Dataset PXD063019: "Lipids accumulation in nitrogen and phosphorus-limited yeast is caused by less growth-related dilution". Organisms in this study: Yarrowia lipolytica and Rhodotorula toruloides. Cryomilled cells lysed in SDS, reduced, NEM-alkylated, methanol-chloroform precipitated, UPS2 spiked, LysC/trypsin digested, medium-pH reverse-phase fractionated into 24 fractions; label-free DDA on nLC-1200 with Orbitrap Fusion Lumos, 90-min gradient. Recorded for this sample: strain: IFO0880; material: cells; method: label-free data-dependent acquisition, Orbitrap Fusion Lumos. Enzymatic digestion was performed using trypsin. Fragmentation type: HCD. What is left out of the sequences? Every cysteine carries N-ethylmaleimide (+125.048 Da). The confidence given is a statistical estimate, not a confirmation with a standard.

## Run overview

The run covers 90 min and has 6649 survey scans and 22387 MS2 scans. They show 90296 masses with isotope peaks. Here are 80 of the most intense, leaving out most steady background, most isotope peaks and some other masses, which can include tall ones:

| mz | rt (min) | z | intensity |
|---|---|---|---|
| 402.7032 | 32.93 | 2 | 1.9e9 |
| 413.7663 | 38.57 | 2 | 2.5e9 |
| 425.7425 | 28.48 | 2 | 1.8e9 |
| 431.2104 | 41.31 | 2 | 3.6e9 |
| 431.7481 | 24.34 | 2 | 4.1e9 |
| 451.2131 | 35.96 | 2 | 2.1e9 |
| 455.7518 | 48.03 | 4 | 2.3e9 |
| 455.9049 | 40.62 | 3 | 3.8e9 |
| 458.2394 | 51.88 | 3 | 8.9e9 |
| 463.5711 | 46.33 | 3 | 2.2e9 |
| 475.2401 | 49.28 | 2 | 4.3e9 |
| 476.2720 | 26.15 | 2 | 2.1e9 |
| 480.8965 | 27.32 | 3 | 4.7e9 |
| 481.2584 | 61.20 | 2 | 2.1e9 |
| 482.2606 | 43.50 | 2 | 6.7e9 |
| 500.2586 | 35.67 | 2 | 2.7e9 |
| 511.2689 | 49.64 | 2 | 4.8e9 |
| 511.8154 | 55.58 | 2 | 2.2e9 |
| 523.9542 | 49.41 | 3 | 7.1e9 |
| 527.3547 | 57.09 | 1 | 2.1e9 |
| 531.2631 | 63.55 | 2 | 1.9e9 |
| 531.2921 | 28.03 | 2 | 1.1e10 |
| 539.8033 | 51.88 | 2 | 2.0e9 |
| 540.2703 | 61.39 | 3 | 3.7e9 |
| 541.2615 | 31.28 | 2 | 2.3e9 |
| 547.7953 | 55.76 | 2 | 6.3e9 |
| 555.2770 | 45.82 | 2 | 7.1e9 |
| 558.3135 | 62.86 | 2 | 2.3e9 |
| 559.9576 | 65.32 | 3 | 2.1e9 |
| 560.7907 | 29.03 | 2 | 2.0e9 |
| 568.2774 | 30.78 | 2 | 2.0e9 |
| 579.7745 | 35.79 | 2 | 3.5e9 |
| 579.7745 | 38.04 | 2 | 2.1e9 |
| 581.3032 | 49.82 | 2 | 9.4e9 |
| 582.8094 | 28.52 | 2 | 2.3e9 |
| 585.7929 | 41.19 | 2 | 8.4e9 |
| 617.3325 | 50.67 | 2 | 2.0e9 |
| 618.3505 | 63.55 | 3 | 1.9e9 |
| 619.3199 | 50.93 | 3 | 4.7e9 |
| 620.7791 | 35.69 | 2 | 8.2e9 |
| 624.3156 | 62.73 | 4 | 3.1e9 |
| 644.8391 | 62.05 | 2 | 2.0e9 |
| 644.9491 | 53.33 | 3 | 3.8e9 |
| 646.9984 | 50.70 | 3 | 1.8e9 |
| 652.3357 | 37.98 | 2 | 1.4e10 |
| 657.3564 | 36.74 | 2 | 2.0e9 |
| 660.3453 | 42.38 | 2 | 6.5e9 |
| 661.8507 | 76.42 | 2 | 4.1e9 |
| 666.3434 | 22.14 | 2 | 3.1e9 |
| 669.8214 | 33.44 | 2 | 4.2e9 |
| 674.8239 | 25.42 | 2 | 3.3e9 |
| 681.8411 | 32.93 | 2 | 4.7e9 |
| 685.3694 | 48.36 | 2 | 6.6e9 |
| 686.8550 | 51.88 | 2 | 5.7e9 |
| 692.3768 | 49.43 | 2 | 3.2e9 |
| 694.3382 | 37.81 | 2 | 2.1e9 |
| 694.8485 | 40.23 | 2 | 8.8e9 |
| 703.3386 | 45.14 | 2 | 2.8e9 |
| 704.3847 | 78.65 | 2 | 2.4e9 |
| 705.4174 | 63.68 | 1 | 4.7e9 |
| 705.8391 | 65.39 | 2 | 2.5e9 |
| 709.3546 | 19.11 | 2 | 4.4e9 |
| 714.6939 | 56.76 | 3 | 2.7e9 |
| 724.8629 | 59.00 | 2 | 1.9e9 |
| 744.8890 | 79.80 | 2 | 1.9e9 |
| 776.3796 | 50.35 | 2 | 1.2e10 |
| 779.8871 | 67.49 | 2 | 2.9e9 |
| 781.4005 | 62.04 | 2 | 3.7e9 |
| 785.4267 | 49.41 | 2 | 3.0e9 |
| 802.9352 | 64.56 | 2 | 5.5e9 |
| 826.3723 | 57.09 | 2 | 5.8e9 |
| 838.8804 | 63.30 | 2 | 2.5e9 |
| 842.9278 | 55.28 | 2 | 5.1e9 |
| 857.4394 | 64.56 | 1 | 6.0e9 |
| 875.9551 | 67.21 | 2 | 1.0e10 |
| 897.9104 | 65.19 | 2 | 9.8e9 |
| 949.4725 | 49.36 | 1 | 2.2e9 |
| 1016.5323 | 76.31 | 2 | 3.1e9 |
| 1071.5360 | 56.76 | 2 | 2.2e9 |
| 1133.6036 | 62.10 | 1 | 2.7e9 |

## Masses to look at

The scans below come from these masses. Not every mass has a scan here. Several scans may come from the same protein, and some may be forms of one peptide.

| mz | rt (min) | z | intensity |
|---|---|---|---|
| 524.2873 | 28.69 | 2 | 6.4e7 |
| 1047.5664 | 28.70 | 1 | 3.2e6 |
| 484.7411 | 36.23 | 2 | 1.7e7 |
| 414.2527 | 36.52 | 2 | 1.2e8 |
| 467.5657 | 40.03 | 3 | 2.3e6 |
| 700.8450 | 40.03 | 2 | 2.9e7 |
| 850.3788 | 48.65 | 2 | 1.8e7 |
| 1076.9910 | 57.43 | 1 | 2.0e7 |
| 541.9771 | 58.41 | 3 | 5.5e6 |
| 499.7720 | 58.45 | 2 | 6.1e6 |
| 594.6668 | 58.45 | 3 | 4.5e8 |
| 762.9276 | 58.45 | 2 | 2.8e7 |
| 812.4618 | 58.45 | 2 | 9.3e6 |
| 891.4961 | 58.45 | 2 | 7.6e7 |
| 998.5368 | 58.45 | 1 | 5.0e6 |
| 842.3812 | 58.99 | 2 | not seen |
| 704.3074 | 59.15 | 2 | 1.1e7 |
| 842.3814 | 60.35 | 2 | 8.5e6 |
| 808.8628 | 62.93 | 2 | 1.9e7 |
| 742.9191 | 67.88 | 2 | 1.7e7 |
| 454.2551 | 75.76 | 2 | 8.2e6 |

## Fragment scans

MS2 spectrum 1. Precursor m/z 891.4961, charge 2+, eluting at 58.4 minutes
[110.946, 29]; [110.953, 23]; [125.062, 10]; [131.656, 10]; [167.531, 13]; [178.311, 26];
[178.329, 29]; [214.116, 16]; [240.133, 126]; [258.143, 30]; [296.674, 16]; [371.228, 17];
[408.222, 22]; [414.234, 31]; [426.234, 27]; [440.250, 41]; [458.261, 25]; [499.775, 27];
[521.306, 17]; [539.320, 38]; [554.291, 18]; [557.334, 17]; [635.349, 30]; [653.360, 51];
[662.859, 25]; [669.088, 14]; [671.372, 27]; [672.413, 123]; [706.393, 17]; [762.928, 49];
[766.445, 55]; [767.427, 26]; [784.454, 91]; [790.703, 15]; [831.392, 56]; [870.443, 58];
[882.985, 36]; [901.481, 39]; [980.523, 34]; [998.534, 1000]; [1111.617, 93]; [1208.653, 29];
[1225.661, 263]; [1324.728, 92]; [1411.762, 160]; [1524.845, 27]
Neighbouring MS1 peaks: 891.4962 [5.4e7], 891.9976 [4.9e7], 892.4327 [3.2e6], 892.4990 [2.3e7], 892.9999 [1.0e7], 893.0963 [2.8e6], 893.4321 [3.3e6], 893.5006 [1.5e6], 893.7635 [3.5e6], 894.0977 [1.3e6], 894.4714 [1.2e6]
Annotated peaks: y7 672.413; y10 901.481; y11 998.534; y11²⁺ 499.775; y12 1111.617; y13 1225.661; y14 1324.728; y15 1411.762; y16 1524.845; y16²⁺ 762.928; b3 258.143; b4 371.228; b5 458.261; b7 671.372; b8 784.454; y11-H2O 980.523; b3-H2O 240.133; b5-H2O 440.250; b6-H2O 539.320; b7-H2O 653.360; b8-H2O 766.445; b8-NH3 767.427; parent-NH3²⁺ 882.985; internal-VN 214.116; internal-LSVN 414.234
ID: GTVLSVNIPGGDGAGALRK
Est. probability: 90%
Protein: FAD-binding PCMH-type domain-containing protein (AAT19DRAFT_16643, A0A2T0A3Y0)

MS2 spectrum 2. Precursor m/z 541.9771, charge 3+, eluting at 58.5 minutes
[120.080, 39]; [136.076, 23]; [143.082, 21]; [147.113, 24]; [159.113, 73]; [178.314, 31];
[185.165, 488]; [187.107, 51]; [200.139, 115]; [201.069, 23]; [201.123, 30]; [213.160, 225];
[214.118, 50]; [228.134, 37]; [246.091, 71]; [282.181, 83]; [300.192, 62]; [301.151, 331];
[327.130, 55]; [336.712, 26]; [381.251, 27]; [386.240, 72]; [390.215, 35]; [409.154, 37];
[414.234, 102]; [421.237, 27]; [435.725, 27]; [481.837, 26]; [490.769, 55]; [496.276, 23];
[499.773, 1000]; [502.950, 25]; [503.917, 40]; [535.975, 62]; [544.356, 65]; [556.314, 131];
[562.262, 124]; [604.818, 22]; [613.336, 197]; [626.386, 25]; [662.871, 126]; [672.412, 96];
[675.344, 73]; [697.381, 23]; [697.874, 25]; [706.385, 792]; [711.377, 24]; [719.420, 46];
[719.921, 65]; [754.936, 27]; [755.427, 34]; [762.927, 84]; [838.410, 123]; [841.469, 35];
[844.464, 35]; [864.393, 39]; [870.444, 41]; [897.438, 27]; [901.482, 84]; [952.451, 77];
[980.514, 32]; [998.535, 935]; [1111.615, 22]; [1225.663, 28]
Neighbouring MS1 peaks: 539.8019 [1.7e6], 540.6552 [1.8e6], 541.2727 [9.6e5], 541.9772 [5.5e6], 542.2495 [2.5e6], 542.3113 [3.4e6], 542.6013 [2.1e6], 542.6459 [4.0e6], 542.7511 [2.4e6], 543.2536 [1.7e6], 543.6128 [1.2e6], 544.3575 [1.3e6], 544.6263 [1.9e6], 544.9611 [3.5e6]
Compared with scan 1, this peptide measures about 158.07 Da lighter. Shared peaks include that scan's y7, y10, y11, y11²⁺, y12, y13 and y16²⁺. Moved by the same mass: that scan's b4 to 213.160 (b2 here), b5 to 300.192 (b3 here), b8 to 626.386 (b6 here).
Annotated peaks: y1 147.113; y5 544.356; y7 672.412; y7²⁺ 336.712; y9 844.464; y10 901.482; y11 998.535; y11²⁺ 499.773; y12 1111.615; y12²⁺ 556.314; y13 1225.663; y13²⁺ 613.336; y14²⁺ 662.871; y15²⁺ 706.385; y16²⁺ 762.927; b2 213.160; b3 300.192; b6 626.386; y3-NH3²⁺ 200.139; y11-H2O²⁺ 490.769; y13-NH3²⁺ 604.818; y15-H2O²⁺ 697.381; y15-NH3²⁺ 697.874; b3-H2O 282.181; b4-H2O 381.251; b5-NH3 496.276; a2 185.165; parent-H2O³⁺ 535.975; internal-SV-CO 159.113; internal-SV 187.107; internal-LS 201.123; internal-VN 214.118; internal-NI 228.134; internal-SVN 301.151; internal-PGGD 327.130; internal-LSVN 414.234
ID: VLSVNIPGGDGAGALRK
Est. probability: 99%
Protein: FAD-binding PCMH-type domain-containing protein (AAT19DRAFT_16643, A0A2T0A3Y0)

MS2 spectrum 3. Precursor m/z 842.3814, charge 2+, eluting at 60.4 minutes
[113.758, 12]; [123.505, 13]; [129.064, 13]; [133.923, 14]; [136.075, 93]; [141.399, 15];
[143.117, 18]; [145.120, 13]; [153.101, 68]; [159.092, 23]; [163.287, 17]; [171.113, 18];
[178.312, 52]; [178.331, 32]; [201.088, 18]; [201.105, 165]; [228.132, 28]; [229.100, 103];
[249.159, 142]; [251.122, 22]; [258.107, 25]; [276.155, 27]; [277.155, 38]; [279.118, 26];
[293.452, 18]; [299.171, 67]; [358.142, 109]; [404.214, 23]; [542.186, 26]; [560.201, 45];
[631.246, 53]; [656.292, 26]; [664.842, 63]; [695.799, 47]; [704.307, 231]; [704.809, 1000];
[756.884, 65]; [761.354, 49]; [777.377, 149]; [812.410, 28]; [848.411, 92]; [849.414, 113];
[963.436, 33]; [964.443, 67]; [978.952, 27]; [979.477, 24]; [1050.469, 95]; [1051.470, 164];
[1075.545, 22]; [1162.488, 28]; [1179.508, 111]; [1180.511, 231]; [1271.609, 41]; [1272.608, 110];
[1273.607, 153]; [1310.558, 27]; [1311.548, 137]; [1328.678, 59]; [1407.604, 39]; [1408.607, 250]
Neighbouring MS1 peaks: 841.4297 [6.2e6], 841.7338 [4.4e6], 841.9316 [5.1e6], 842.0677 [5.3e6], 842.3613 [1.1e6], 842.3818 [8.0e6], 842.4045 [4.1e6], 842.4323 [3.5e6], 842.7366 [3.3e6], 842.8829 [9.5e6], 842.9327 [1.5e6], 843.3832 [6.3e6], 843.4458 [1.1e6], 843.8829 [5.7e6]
Annotated peaks: y2 276.155; y3 404.214; y6 777.377; y7 848.411; y8 963.436; y9 1050.469; y10 1179.508; y11 1310.558; y12 1407.604; y12²⁺ 704.307; b2 277.155; b12 1408.607; y10-NH3 1162.488; y12-NH3²⁺ 695.799; a2 249.159; internal-PME 358.142; internal-PMESD 560.201; Imm-Y 136.075
ID: YLPMESDAPFEQEK
Est. probability: 99%
Protein: FAD-binding PCMH-type domain-containing protein (AAT19DRAFT_16643, A0A2T0A3Y0)

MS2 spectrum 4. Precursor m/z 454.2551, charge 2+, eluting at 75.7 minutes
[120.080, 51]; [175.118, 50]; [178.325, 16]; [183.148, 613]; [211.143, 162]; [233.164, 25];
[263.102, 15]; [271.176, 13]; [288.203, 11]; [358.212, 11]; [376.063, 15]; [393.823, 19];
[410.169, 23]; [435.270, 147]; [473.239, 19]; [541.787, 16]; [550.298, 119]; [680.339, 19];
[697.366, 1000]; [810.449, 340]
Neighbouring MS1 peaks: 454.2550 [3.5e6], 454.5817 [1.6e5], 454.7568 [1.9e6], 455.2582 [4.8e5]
Annotated peaks: y1 175.118; y2 288.203; y3 435.270; y4 550.298; y5 697.366; y6 810.449; b2 211.143; b3 358.212; b4 473.239; y2-NH3 271.176; y5-NH3 680.339; a2 183.148; internal-FD 263.102; internal-FDF 410.169; Imm-F 120.080
ID: PLFDFLR
Est. probability: 95%
Alternatives: PIFDFIR - 5%
Protein: BY PROTMAP: gi|472587033|gb|EMS24532.1| vacuolar sorting protein, Vps52/Sac2 family protein [Rhodosporidium toruloides NP11] gi|647394782|emb|CDR36016.1| RHTO0S01e12332g1_1 [Rhodosporidium toruloides] (FGENESH: predicted gene_2.355, A0A0K3C9Y3)

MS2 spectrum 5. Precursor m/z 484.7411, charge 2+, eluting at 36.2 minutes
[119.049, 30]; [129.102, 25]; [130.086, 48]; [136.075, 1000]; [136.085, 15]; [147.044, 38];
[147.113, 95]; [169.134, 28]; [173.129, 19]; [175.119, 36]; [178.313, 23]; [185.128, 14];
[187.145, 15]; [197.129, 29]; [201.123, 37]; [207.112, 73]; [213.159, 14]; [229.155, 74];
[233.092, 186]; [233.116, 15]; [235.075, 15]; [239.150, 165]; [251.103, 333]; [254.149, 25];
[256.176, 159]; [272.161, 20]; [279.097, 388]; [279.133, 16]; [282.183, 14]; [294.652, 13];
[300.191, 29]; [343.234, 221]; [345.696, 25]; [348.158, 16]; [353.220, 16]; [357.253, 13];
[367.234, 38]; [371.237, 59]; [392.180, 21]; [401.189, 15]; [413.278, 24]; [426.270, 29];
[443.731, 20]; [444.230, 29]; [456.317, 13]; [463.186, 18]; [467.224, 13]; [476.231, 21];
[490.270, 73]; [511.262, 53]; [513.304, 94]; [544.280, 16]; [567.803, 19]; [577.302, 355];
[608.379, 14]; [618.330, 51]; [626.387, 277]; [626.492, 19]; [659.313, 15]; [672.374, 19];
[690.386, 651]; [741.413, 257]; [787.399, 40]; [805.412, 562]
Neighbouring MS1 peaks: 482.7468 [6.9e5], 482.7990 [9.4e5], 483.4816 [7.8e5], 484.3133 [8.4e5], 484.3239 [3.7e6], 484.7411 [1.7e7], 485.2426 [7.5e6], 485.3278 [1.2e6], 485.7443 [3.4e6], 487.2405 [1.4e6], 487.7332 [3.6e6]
Annotated peaks: y1 147.113; y3 343.234; y4 490.270; y5 577.302; y6 690.386; y6²⁺ 345.696; y7 805.412; b2 279.097; b3 392.180; y1-H2O 129.102; y1-NH3 130.086; y2-NH3 229.155; y4-CH4SO 426.270; y5-CH4SO 513.304; y6-CH4SO 626.387; y6-H2O 672.374; y7-CH4SO 741.413; y7-H2O 787.399; a2 251.103; parent-NH3²⁺ 476.231; internal-PV-CO 169.134; internal-LS-CO 173.129; internal-PV 197.129; internal-LS 201.123; internal-SM(+15.99) 235.075; internal-LSM(+15.99) 348.158; internal-DLSM(+15.99) 463.186; Imm-Y 136.075
ID: YDLSM(+15.99)PVK
Est. probability: 99%
Protein: FAD-binding PCMH-type domain-containing protein (AAT19DRAFT_16643, A0A2T0A3Y0)

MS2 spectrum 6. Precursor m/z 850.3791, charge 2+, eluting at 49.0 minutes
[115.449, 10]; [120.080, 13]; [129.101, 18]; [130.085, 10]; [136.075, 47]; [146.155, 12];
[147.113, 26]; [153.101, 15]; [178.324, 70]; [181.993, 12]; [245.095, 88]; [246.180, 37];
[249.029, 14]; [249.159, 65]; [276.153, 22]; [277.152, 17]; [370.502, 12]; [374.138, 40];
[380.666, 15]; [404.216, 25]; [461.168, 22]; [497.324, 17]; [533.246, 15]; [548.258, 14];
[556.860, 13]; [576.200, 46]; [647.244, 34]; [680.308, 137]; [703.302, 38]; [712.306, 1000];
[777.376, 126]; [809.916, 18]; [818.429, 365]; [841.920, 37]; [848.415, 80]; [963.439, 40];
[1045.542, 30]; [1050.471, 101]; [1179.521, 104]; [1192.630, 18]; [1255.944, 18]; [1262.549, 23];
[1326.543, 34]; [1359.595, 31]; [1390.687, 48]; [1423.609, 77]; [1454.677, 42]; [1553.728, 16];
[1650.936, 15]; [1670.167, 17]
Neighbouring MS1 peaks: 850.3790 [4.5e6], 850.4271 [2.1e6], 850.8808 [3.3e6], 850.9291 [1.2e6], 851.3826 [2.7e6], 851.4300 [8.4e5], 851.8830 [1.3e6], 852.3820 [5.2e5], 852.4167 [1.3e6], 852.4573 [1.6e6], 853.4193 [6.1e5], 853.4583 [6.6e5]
Compared with scan 3, this peptide measures about 16.00 Da heavier. The peaks in common include scan 3's b2, y2, y3, y6, y7, y8, y9 and y10. Moved by the same mass, divided by the ion's charge: scan 3's y11 to 1326.543, y12 to 1423.609, y12²⁺ to 712.306.
Annotated peaks: y1 147.113; y2 276.153; y3 404.216; y6 777.376; y7 848.415; y8 963.439; y9 1050.471; y10 1179.521; y11 1326.543; y12 1423.609; y12²⁺ 712.306; b2 277.152; y1-H2O 129.101; y1-NH3 130.085; y11-CH4SO 1262.549; y12-CH4SO 1359.595; y12-CH4SO²⁺ 680.308; y12-H2O²⁺ 703.302; a2 249.159; internal-PM(+15.99) 245.095; internal-PM(+15.99)E 374.138; internal-PM(+15.99)ES 461.168; internal-PM(+15.99)ESD 576.200; Imm-F 120.080; Imm-Y 136.075
ID: YLPM(+15.99)ESDAPFEQEK
Est. probability: 99%
Protein: FAD-binding PCMH-type domain-containing protein (AAT19DRAFT_16643, A0A2T0A3Y0)

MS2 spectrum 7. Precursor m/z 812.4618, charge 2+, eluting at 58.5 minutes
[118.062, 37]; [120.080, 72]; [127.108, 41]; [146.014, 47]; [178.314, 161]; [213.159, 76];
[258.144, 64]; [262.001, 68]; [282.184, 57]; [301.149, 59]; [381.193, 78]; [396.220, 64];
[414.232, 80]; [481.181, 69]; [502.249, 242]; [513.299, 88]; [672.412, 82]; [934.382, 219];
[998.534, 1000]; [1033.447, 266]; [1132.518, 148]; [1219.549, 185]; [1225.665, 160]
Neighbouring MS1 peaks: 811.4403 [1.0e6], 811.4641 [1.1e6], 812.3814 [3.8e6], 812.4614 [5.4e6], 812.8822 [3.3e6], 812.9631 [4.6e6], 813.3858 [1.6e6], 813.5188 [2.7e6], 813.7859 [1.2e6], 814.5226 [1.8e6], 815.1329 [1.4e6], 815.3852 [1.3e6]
Same neutral mass as scan 2, at another charge and at about the same time. Shared peaks include scan 2's b2, y7, y11 and y13.
Annotated peaks: y7 672.412; y11 998.534; y13 1225.665; b2 213.159; b5 513.299; b3-H2O 282.184; internal-SVN 301.149; internal-LSVN 414.232
ID: VLSVNIPGGDGAGALRK
Est. probability: 90%
Protein: FAD-binding PCMH-type domain-containing protein (AAT19DRAFT_16643, A0A2T0A3Y0)

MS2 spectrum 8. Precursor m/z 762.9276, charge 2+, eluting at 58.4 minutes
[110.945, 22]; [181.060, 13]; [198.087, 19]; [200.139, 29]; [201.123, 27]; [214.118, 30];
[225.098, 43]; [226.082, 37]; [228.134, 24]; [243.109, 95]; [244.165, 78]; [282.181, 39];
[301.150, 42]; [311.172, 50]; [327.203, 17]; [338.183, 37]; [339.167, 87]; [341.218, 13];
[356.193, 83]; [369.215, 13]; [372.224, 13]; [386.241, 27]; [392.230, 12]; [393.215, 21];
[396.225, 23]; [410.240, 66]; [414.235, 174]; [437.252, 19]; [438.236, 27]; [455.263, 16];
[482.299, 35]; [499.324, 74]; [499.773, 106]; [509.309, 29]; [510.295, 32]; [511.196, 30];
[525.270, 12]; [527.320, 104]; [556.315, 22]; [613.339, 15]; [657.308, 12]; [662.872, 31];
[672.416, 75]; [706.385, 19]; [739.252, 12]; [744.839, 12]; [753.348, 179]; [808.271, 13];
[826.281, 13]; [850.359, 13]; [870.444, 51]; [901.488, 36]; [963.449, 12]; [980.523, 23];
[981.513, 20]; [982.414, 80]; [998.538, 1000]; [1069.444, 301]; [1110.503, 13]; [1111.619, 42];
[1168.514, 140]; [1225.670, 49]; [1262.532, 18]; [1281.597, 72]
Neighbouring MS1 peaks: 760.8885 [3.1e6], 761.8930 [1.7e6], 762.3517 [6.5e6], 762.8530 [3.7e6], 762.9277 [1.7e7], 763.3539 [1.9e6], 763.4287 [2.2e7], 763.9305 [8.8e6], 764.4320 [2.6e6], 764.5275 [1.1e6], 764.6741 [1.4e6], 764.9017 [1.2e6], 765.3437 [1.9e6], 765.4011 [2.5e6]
Compared with scan 7, the neutral mass is about 99.07 Da lighter. The two peak together, so the shorter may have broken off the longer in the ion source. The peaks in common include that scan's y7, y11 and y13. Shifted by that mass: scan 7's b5 to 414.235 (b4 here).
Annotated peaks: y7 672.416; y10 901.488; y11 998.538; y11²⁺ 499.773; y12 1111.619; y12²⁺ 556.315; y13 1225.670; y13²⁺ 613.339; y14²⁺ 662.872; y15²⁺ 706.385; b2 201.123; b4 414.235; b5 527.320; y11-H2O 980.523; b3-H2O 282.181; b4-H2O 396.225; b5-H2O 509.309; b5-NH3 510.295; a4 386.241; a5 499.324; internal-NI-CO 200.139; internal-VN 214.118; internal-NI 228.134; internal-SVN 301.150; internal-VNI 327.203
ID: LSVNIPGGDGAGALRK
Est. probability: 99%
Protein: FAD-binding PCMH-type domain-containing protein (AAT19DRAFT_16643, A0A2T0A3Y0)

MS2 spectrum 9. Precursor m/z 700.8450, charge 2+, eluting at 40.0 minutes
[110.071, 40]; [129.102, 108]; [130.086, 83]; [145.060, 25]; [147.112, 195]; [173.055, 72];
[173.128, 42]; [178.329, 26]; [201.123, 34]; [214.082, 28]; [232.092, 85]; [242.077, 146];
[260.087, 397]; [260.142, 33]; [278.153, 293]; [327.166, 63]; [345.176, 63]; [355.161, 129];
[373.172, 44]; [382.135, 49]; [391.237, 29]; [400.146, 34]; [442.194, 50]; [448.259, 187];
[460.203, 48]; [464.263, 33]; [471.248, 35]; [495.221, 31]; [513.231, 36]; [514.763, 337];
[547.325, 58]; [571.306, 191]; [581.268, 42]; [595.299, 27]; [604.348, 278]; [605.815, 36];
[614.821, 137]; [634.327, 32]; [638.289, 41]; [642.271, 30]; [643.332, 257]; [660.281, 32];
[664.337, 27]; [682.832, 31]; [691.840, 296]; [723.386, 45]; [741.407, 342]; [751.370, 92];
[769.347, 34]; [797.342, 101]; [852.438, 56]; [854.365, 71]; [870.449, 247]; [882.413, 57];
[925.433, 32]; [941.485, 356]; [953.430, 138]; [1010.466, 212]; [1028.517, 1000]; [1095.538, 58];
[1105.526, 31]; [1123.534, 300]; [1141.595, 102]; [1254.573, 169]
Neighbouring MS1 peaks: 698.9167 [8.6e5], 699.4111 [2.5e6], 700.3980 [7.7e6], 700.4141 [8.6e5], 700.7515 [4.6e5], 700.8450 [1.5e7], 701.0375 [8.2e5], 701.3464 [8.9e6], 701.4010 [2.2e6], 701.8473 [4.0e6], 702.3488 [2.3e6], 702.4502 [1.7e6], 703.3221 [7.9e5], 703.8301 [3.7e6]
Annotated peaks: y1 147.112; y2 278.153; y5 547.325; y6 604.348; y7 741.407; y8 870.449; y9 941.485; y9²⁺ 471.248; y10 1028.517; y10²⁺ 514.763; y11 1141.595; y11²⁺ 571.306; y12²⁺ 614.821; y13²⁺ 643.332; b2 173.055; b3 260.087; b4 373.172; b5 460.203; b7 660.281; b8 797.342; b9 854.365; b12 1123.534; b13 1254.573; y1-H2O 129.102; y1-NH3 130.086; y2-H2O 260.142; y8-H2O 852.438; y12-H2O²⁺ 605.815; y13-H2O²⁺ 634.327; b3-H2O 242.077; b4-H2O 355.161; b5-H2O 442.194; b6-H2O 513.231; b7-H2O 642.271; b12-H2O 1105.526; a2 145.060; a3 232.092; a4 345.176; a8 769.347; a12 1095.538; parent-H2O²⁺ 691.840; internal-SI-CO 173.128; internal-SI 201.123; Imm-H 110.071
ID: DGSISAEHGLGVMK
Est. probability: 99%
Protein: a variant or close relative of FAD-binding PCMH-type domain-containing protein (AAT19DRAFT_16643, A0A2T0A3Y0)

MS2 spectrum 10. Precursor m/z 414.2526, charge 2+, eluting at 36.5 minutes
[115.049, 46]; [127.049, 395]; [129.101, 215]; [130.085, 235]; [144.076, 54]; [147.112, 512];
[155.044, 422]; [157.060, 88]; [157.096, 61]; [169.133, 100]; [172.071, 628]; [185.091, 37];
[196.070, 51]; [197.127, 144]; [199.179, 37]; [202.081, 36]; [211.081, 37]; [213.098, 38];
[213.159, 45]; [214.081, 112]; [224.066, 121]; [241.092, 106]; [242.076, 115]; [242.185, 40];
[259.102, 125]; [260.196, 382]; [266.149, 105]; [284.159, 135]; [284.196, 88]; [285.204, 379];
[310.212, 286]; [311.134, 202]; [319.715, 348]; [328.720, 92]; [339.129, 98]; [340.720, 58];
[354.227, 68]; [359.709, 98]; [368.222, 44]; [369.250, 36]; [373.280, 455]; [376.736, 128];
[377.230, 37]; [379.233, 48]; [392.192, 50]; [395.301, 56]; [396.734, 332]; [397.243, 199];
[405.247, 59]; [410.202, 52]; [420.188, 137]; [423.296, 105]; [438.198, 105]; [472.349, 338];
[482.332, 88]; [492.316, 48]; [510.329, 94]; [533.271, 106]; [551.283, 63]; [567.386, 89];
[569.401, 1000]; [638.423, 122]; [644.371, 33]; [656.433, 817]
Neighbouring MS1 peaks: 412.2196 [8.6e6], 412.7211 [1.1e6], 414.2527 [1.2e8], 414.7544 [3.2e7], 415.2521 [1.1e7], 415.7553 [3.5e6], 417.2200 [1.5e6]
Annotated peaks: y1 147.112; y2 260.196; y3 373.280; y4 472.349; y5 569.401; y5²⁺ 285.204; y6 656.433; y6²⁺ 328.720; b2 172.071; b3 259.102; y1-H2O 129.101; y1-NH3 130.085; y2-H2O 242.185; y6-H2O 638.423; y6-H2O²⁺ 319.715; y7-H2O²⁺ 376.736; y7-NH3²⁺ 377.230; b2-NH3 155.044; b3-H2O 241.092; b3-NH3 242.076; b4-NH3 339.129; b5-NH3 438.198; b6-NH3 551.283; a2 144.076; parent-H2O²⁺ 405.247; internal-SP-CO 157.096; internal-PV-CO 169.133; internal-SP 185.091; internal-PV 197.127; internal-NS 202.081; internal-VL 213.159; internal-SPV-H2O 266.149; internal-SPV 284.159; internal-PVL 310.212; internal-SPVL 397.243; internal-PVLL 423.296
ID: GNSPVLLK
Est. probability: 99%
Protein: FAD-binding PCMH-type domain-containing protein (AAT19DRAFT_16643, A0A2T0A3Y0)

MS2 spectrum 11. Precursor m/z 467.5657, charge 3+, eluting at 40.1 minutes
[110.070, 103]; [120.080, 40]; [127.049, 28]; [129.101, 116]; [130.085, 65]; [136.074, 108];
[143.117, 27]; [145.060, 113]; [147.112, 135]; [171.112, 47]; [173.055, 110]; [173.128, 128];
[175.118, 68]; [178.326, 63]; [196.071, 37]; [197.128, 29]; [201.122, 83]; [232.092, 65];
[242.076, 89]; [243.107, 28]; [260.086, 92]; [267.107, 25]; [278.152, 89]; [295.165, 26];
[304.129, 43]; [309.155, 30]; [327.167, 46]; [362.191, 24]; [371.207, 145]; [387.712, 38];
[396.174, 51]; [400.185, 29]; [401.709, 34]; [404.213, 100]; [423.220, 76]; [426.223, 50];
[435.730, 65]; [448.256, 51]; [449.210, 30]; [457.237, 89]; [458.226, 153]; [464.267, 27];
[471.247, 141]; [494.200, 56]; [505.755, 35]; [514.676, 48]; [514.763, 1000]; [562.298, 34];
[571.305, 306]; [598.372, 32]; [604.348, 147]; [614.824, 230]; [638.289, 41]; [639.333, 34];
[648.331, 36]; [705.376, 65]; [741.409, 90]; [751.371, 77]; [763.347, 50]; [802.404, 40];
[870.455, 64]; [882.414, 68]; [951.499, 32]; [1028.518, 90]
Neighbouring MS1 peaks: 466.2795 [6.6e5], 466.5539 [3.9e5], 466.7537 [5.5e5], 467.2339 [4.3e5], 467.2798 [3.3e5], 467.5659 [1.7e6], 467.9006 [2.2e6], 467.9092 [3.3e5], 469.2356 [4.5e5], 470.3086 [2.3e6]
Same neutral mass as scan 9, at another charge and at about the same time. The peaks in common include that scan's y6, y7, y8, y9²⁺, y10, y10²⁺, y11²⁺ and y12²⁺.
Annotated peaks: y1 147.112; y2 278.152; y6 604.348; y7 741.409; y7²⁺ 371.207; y8 870.455; y8²⁺ 435.730; y9²⁺ 471.247; y10 1028.518; y10²⁺ 514.763; y11²⁺ 571.305; y12²⁺ 614.824; b2 173.055; b3 260.086; y1-H2O 129.101; y1-NH3 130.085; y10-H2O²⁺ 505.755; y11-H2O²⁺ 562.298; b3-H2O 242.076; a2 145.060; a3 232.092; internal-GL-CO 143.117; internal-GL 171.112; internal-SI-CO 173.128; internal-SI 201.122; internal-EH 267.107; Imm-H 110.070
ID: DGSISAEHGLGVMK
Est. probability: 99%
Protein: a variant or close relative of FAD-binding PCMH-type domain-containing protein (AAT19DRAFT_16643, A0A2T0A3Y0)

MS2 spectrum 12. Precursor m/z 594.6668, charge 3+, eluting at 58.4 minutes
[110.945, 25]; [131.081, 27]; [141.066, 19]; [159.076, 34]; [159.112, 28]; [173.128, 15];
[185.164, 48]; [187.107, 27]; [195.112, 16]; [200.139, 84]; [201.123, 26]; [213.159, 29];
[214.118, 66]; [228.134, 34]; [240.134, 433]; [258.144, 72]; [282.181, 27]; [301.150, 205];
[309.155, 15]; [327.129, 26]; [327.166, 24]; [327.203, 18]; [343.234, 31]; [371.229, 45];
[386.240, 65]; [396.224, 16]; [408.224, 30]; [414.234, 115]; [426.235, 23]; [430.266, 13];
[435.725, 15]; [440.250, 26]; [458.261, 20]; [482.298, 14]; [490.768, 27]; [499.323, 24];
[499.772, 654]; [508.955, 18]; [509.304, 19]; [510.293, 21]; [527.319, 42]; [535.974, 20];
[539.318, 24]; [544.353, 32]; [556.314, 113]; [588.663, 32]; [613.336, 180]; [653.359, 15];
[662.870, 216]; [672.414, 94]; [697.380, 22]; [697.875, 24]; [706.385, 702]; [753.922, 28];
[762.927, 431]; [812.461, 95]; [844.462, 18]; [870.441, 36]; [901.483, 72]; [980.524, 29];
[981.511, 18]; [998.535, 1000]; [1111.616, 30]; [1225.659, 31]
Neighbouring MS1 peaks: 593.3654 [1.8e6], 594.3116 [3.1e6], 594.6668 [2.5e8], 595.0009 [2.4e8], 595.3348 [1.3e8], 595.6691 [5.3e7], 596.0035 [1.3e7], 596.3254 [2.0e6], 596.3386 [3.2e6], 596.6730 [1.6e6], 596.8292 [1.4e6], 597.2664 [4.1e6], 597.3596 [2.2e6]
Same neutral mass as scan 1, at another charge and at about the same time. Recurring here: scan 1's b5, y7, y10, y11, y11²⁺, y12, y13 and y16²⁺.
Annotated peaks: y5 544.353; y7 672.414; y9 844.462; y10 901.483; y11 998.535; y11²⁺ 499.772; y12 1111.616; y12²⁺ 556.314; y13 1225.659; y13²⁺ 613.336; y14²⁺ 662.870; y15²⁺ 706.385; y16²⁺ 762.927; y16³⁺ 508.955; y17²⁺ 812.461; b2 159.076; b3 258.144; b4 371.229; b5 458.261; y3-NH3²⁺ 200.139; y11-H2O 980.524; y11-NH3 981.511; y11-H2O²⁺ 490.768; y15-H2O²⁺ 697.380; y15-NH3²⁺ 697.875; y16-H2O²⁺ 753.922; b2-H2O 141.066; b3-H2O 240.134; b5-H2O 440.250; b6-H2O 539.318; b7-H2O 653.359; a2 131.081; a4 343.234; a5 430.266; parent-H2O³⁺ 588.663; internal-SV-CO 159.112; internal-TV-CO 173.128; internal-VL-CO 185.164; internal-SV 187.107; internal-TV 201.123; internal-VL 213.159; internal-VN 214.118; internal-NI 228.134; internal-SVN 301.150; internal-PGGD 327.129; internal-VNI 327.203; internal-LSVN 414.234
ID: GTVLSVNIPGGDGAGALRK
Est. probability: 99%
Protein: FAD-binding PCMH-type domain-containing protein (AAT19DRAFT_16643, A0A2T0A3Y0)

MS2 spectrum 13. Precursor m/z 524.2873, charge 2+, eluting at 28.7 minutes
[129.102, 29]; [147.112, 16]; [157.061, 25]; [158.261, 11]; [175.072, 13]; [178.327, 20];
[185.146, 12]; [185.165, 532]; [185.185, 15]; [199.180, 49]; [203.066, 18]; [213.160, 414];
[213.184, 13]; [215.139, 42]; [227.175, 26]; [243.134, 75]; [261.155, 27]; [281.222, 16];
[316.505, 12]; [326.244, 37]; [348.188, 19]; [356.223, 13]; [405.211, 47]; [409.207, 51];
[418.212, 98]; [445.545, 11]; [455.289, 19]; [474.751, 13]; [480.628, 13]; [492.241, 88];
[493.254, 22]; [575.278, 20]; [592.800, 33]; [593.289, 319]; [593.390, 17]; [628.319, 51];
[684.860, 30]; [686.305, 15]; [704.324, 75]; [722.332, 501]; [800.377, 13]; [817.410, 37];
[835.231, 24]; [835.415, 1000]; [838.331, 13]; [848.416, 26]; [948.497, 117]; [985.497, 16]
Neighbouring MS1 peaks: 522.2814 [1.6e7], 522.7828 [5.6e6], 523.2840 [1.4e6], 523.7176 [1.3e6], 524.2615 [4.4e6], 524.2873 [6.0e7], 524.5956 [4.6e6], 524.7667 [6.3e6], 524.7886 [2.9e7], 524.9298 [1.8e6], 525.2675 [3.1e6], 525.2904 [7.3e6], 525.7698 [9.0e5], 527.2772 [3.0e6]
Annotated peaks: y1 147.112; y2 261.155; y3 348.188; y4 405.211; y5 492.241; y6 593.289; y7 722.332; y8 835.415; y8²⁺ 418.212; y9 948.497; y9²⁺ 474.751; b2 213.160; b3 326.244; b4 455.289; y1-H2O 129.102; y6-H2O 575.278; y7-H2O 704.324; y8-H2O 817.410; y8-H2O²⁺ 409.207; a2 185.165; internal-LI-CO 199.180; internal-IE-CO 215.139; internal-LI 227.175; internal-IE 243.134
ID: VLIETSGSNK
Est. probability: 99%
Protein: FAD-binding PCMH-type domain-containing protein (AAT19DRAFT_16643, A0A2T0A3Y0)

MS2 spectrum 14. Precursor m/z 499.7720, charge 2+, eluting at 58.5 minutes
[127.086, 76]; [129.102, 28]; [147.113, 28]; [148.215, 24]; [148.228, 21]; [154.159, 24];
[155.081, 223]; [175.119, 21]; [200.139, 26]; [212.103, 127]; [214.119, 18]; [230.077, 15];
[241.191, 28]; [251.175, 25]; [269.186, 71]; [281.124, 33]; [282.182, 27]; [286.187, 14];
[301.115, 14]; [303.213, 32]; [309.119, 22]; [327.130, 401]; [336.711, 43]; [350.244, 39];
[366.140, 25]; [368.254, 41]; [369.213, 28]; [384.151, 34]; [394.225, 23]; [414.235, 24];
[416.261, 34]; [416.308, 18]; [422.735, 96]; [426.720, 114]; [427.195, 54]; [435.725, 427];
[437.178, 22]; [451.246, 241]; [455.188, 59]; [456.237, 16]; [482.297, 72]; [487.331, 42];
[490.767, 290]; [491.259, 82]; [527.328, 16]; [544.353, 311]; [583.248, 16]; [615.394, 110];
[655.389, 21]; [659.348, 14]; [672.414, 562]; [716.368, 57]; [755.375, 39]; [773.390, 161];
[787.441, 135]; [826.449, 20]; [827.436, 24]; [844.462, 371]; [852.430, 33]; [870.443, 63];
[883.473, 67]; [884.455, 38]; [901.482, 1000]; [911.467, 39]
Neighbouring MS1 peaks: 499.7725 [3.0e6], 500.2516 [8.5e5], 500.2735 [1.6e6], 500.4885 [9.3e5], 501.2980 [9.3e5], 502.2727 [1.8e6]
Against scan 2, the neutral mass is about 625.38 Da lighter. Recurring here: that scan's y1, y5, y7, y7²⁺, y9 and y10.
Annotated peaks: y1 147.113; y2 303.213; y4 487.331; y5 544.353; y6 615.394; y7 672.414; y7²⁺ 336.711; y8 787.441; y8²⁺ 394.225; y9 844.462; y9²⁺ 422.735; y10 901.482; y10²⁺ 451.246; b2 155.081; b3 212.103; b4 327.130; b5 384.151; b6 455.188; b8 583.248; b10 852.430; b10²⁺ 426.720; y1-H2O 129.102; y2-NH3 286.187; y5-NH3 527.328; y7-NH3 655.389; y9-H2O 826.449; y9-NH3 827.436; y10-H2O 883.473; y10-NH3 884.455; b4-H2O 309.119; b5-H2O 366.140; b6-H2O 437.178; a2 127.086; a6 427.195; parent-H2O²⁺ 490.767; parent-NH3²⁺ 491.259; internal-GGD 230.077; internal-GDGA 301.115
ID: PGGDGAGALRK
Est. probability: 99%
Protein: FAD-binding PCMH-type domain-containing protein (AAT19DRAFT_16643, A0A2T0A3Y0)

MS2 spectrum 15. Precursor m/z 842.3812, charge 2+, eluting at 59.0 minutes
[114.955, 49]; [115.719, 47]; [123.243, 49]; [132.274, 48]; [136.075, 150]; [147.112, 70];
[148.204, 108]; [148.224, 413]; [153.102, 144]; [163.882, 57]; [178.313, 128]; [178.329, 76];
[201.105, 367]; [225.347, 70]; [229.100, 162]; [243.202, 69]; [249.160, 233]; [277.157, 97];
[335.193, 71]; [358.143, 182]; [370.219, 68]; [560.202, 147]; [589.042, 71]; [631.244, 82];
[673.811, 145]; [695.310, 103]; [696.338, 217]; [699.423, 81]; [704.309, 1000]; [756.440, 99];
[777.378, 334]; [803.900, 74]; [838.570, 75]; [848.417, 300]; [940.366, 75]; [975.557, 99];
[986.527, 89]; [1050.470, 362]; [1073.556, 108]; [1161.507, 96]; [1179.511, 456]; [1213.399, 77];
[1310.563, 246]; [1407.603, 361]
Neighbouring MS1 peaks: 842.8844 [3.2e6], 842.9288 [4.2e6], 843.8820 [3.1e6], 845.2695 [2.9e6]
The same precursor as scan 3. Shared peaks include that scan's b2, y6, y7, y9, y10, y11, y12 and y12²⁺.
Annotated peaks: y1 147.112; y6 777.378; y7 848.417; y9 1050.470; y10 1179.511; y11 1310.563; y12 1407.603; y12²⁺ 704.309; b2 277.157; y10-H2O 1161.507; y12-H2O²⁺ 695.310; a2 249.160; internal-PM-CO 201.105; internal-PM 229.100; internal-PME 358.143; internal-PMESD 560.202; Imm-Y 136.075
ID: YLPMESDAPFEQEK
Est. probability: 99%
Protein: FAD-binding PCMH-type domain-containing protein (AAT19DRAFT_16643, A0A2T0A3Y0)

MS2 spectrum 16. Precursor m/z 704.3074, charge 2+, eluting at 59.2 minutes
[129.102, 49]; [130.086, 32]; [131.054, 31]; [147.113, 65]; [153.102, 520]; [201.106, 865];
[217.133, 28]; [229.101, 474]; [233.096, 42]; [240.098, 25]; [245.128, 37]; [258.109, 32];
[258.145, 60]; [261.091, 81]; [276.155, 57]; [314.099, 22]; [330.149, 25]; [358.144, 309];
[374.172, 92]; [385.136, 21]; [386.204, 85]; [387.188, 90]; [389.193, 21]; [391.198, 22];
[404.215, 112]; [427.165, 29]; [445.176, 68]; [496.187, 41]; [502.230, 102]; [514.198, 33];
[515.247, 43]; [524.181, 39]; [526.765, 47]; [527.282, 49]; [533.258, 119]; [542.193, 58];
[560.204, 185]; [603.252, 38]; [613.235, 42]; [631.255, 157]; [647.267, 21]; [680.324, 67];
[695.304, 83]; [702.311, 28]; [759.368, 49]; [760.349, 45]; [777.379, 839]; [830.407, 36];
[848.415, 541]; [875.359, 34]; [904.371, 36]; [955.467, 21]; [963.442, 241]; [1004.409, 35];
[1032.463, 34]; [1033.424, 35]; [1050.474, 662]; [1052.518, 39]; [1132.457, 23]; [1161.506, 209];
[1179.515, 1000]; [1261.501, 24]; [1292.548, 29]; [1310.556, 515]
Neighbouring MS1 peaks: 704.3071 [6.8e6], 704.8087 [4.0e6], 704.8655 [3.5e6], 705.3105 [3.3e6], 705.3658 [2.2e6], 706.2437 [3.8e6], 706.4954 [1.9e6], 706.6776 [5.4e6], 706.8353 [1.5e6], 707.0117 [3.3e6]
Compared with scan 15, this peptide measures about 276.15 Da lighter. Recurring here: scan 15's y1, y6, y7, y9, y10 and y11.
Annotated peaks: y1 147.113; y2 276.155; y3 404.215; y4 533.258; y5 680.324; y6 777.379; y6²⁺ 389.193; y7 848.415; y8 963.442; y9 1050.474; y10 1179.515; y11 1310.556; b2 229.101; b3 358.144; b4 445.176; b5 560.204; b8 875.359; b9 1004.409; b10 1132.457; b11 1261.501; y1-H2O 129.102; y1-NH3 130.086; y2-H2O 258.145; y3-H2O 386.204; y3-NH3 387.188; y4-H2O 515.247; y6-H2O 759.368; y6-NH3 760.349; y7-H2O 830.407; y9-H2O 1032.463; y10-H2O 1161.506; y11-H2O 1292.548; y11-NH3²⁺ 647.267; b4-H2O 427.165; b5-H2O 542.193; b6-H2O 613.235; a2 201.106; a3 330.149; parent-H2O²⁺ 695.304; internal-PF-CO 217.133; internal-ME-CO 233.096; internal-EQ-H2O 240.098; internal-PF 245.128; internal-EQ 258.109; internal-ME 261.091; internal-PFE 374.172; internal-PFEQ 502.230
ID: PMESDAPFEQEK
Est. probability: 99%
Protein: FAD-binding PCMH-type domain-containing protein (AAT19DRAFT_16643, A0A2T0A3Y0)

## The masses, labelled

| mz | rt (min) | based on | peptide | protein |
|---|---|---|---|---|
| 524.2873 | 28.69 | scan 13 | VLIETSGSNK | FAD-binding PCMH-type domain-containing protein (A0A2T0A3Y0) |
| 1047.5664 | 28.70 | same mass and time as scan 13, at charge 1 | VLIETSGSNK | FAD-binding PCMH-type domain-containing protein (A0A2T0A3Y0) |
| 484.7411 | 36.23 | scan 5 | YDLSM(+15.99)PVK | FAD-binding PCMH-type domain-containing protein (A0A2T0A3Y0) |
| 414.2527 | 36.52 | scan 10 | GNSPVLLK | FAD-binding PCMH-type domain-containing protein (A0A2T0A3Y0) |
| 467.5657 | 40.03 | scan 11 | DGSISAEHGLGVMK | a variant or close relative of FAD-binding PCMH-type domain-containing protein (A0A2T0A3Y0) |
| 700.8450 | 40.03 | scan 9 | DGSISAEHGLGVMK | a variant or close relative of FAD-binding PCMH-type domain-containing protein (A0A2T0A3Y0) |
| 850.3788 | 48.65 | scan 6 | YLPM(+15.99)ESDAPFEQEK | FAD-binding PCMH-type domain-containing protein (A0A2T0A3Y0) |
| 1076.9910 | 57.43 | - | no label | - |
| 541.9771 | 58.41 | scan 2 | VLSVNIPGGDGAGALRK | FAD-binding PCMH-type domain-containing protein (A0A2T0A3Y0) |
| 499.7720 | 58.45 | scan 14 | PGGDGAGALRK | FAD-binding PCMH-type domain-containing protein (A0A2T0A3Y0) |
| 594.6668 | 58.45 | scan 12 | GTVLSVNIPGGDGAGALRK | FAD-binding PCMH-type domain-containing protein (A0A2T0A3Y0) |
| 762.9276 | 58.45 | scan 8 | LSVNIPGGDGAGALRK | FAD-binding PCMH-type domain-containing protein (A0A2T0A3Y0) |
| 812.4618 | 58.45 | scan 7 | VLSVNIPGGDGAGALRK | FAD-binding PCMH-type domain-containing protein (A0A2T0A3Y0) |
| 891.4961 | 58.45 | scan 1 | GTVLSVNIPGGDGAGALRK | FAD-binding PCMH-type domain-containing protein (A0A2T0A3Y0) |
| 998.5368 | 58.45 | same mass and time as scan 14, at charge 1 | PGGDGAGALRK | FAD-binding PCMH-type domain-containing protein (A0A2T0A3Y0) |
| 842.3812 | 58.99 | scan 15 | YLPMESDAPFEQEK | FAD-binding PCMH-type domain-containing protein (A0A2T0A3Y0) |
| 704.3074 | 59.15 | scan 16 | PMESDAPFEQEK | FAD-binding PCMH-type domain-containing protein (A0A2T0A3Y0) |
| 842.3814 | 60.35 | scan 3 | YLPMESDAPFEQEK | FAD-binding PCMH-type domain-containing protein (A0A2T0A3Y0) |
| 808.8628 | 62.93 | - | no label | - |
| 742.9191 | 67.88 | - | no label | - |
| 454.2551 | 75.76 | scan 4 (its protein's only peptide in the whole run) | PLFDFLR | BY PROTMAP: gi|472587033|gb|EMS24532.1| vacuolar sorting protein, Vps52/Sac2 family protein [Rhodosporidium toruloides NP11] gi|647394782|emb|CDR36016.1| RHTO0S01e12332g1_1 [Rhodosporidium toruloides] (A0A0K3C9Y3) (rests on one peptide) |

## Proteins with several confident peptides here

- Scans 1, 2, 3, 5, 6, 7, 8, 9, 10, 11, 12, 13, 14, 15 and 16: 10 peptides of FAD-binding PCMH-type domain-containing protein (AAT19DRAFT_16643, A0A2T0A3Y0) or of its close relatives.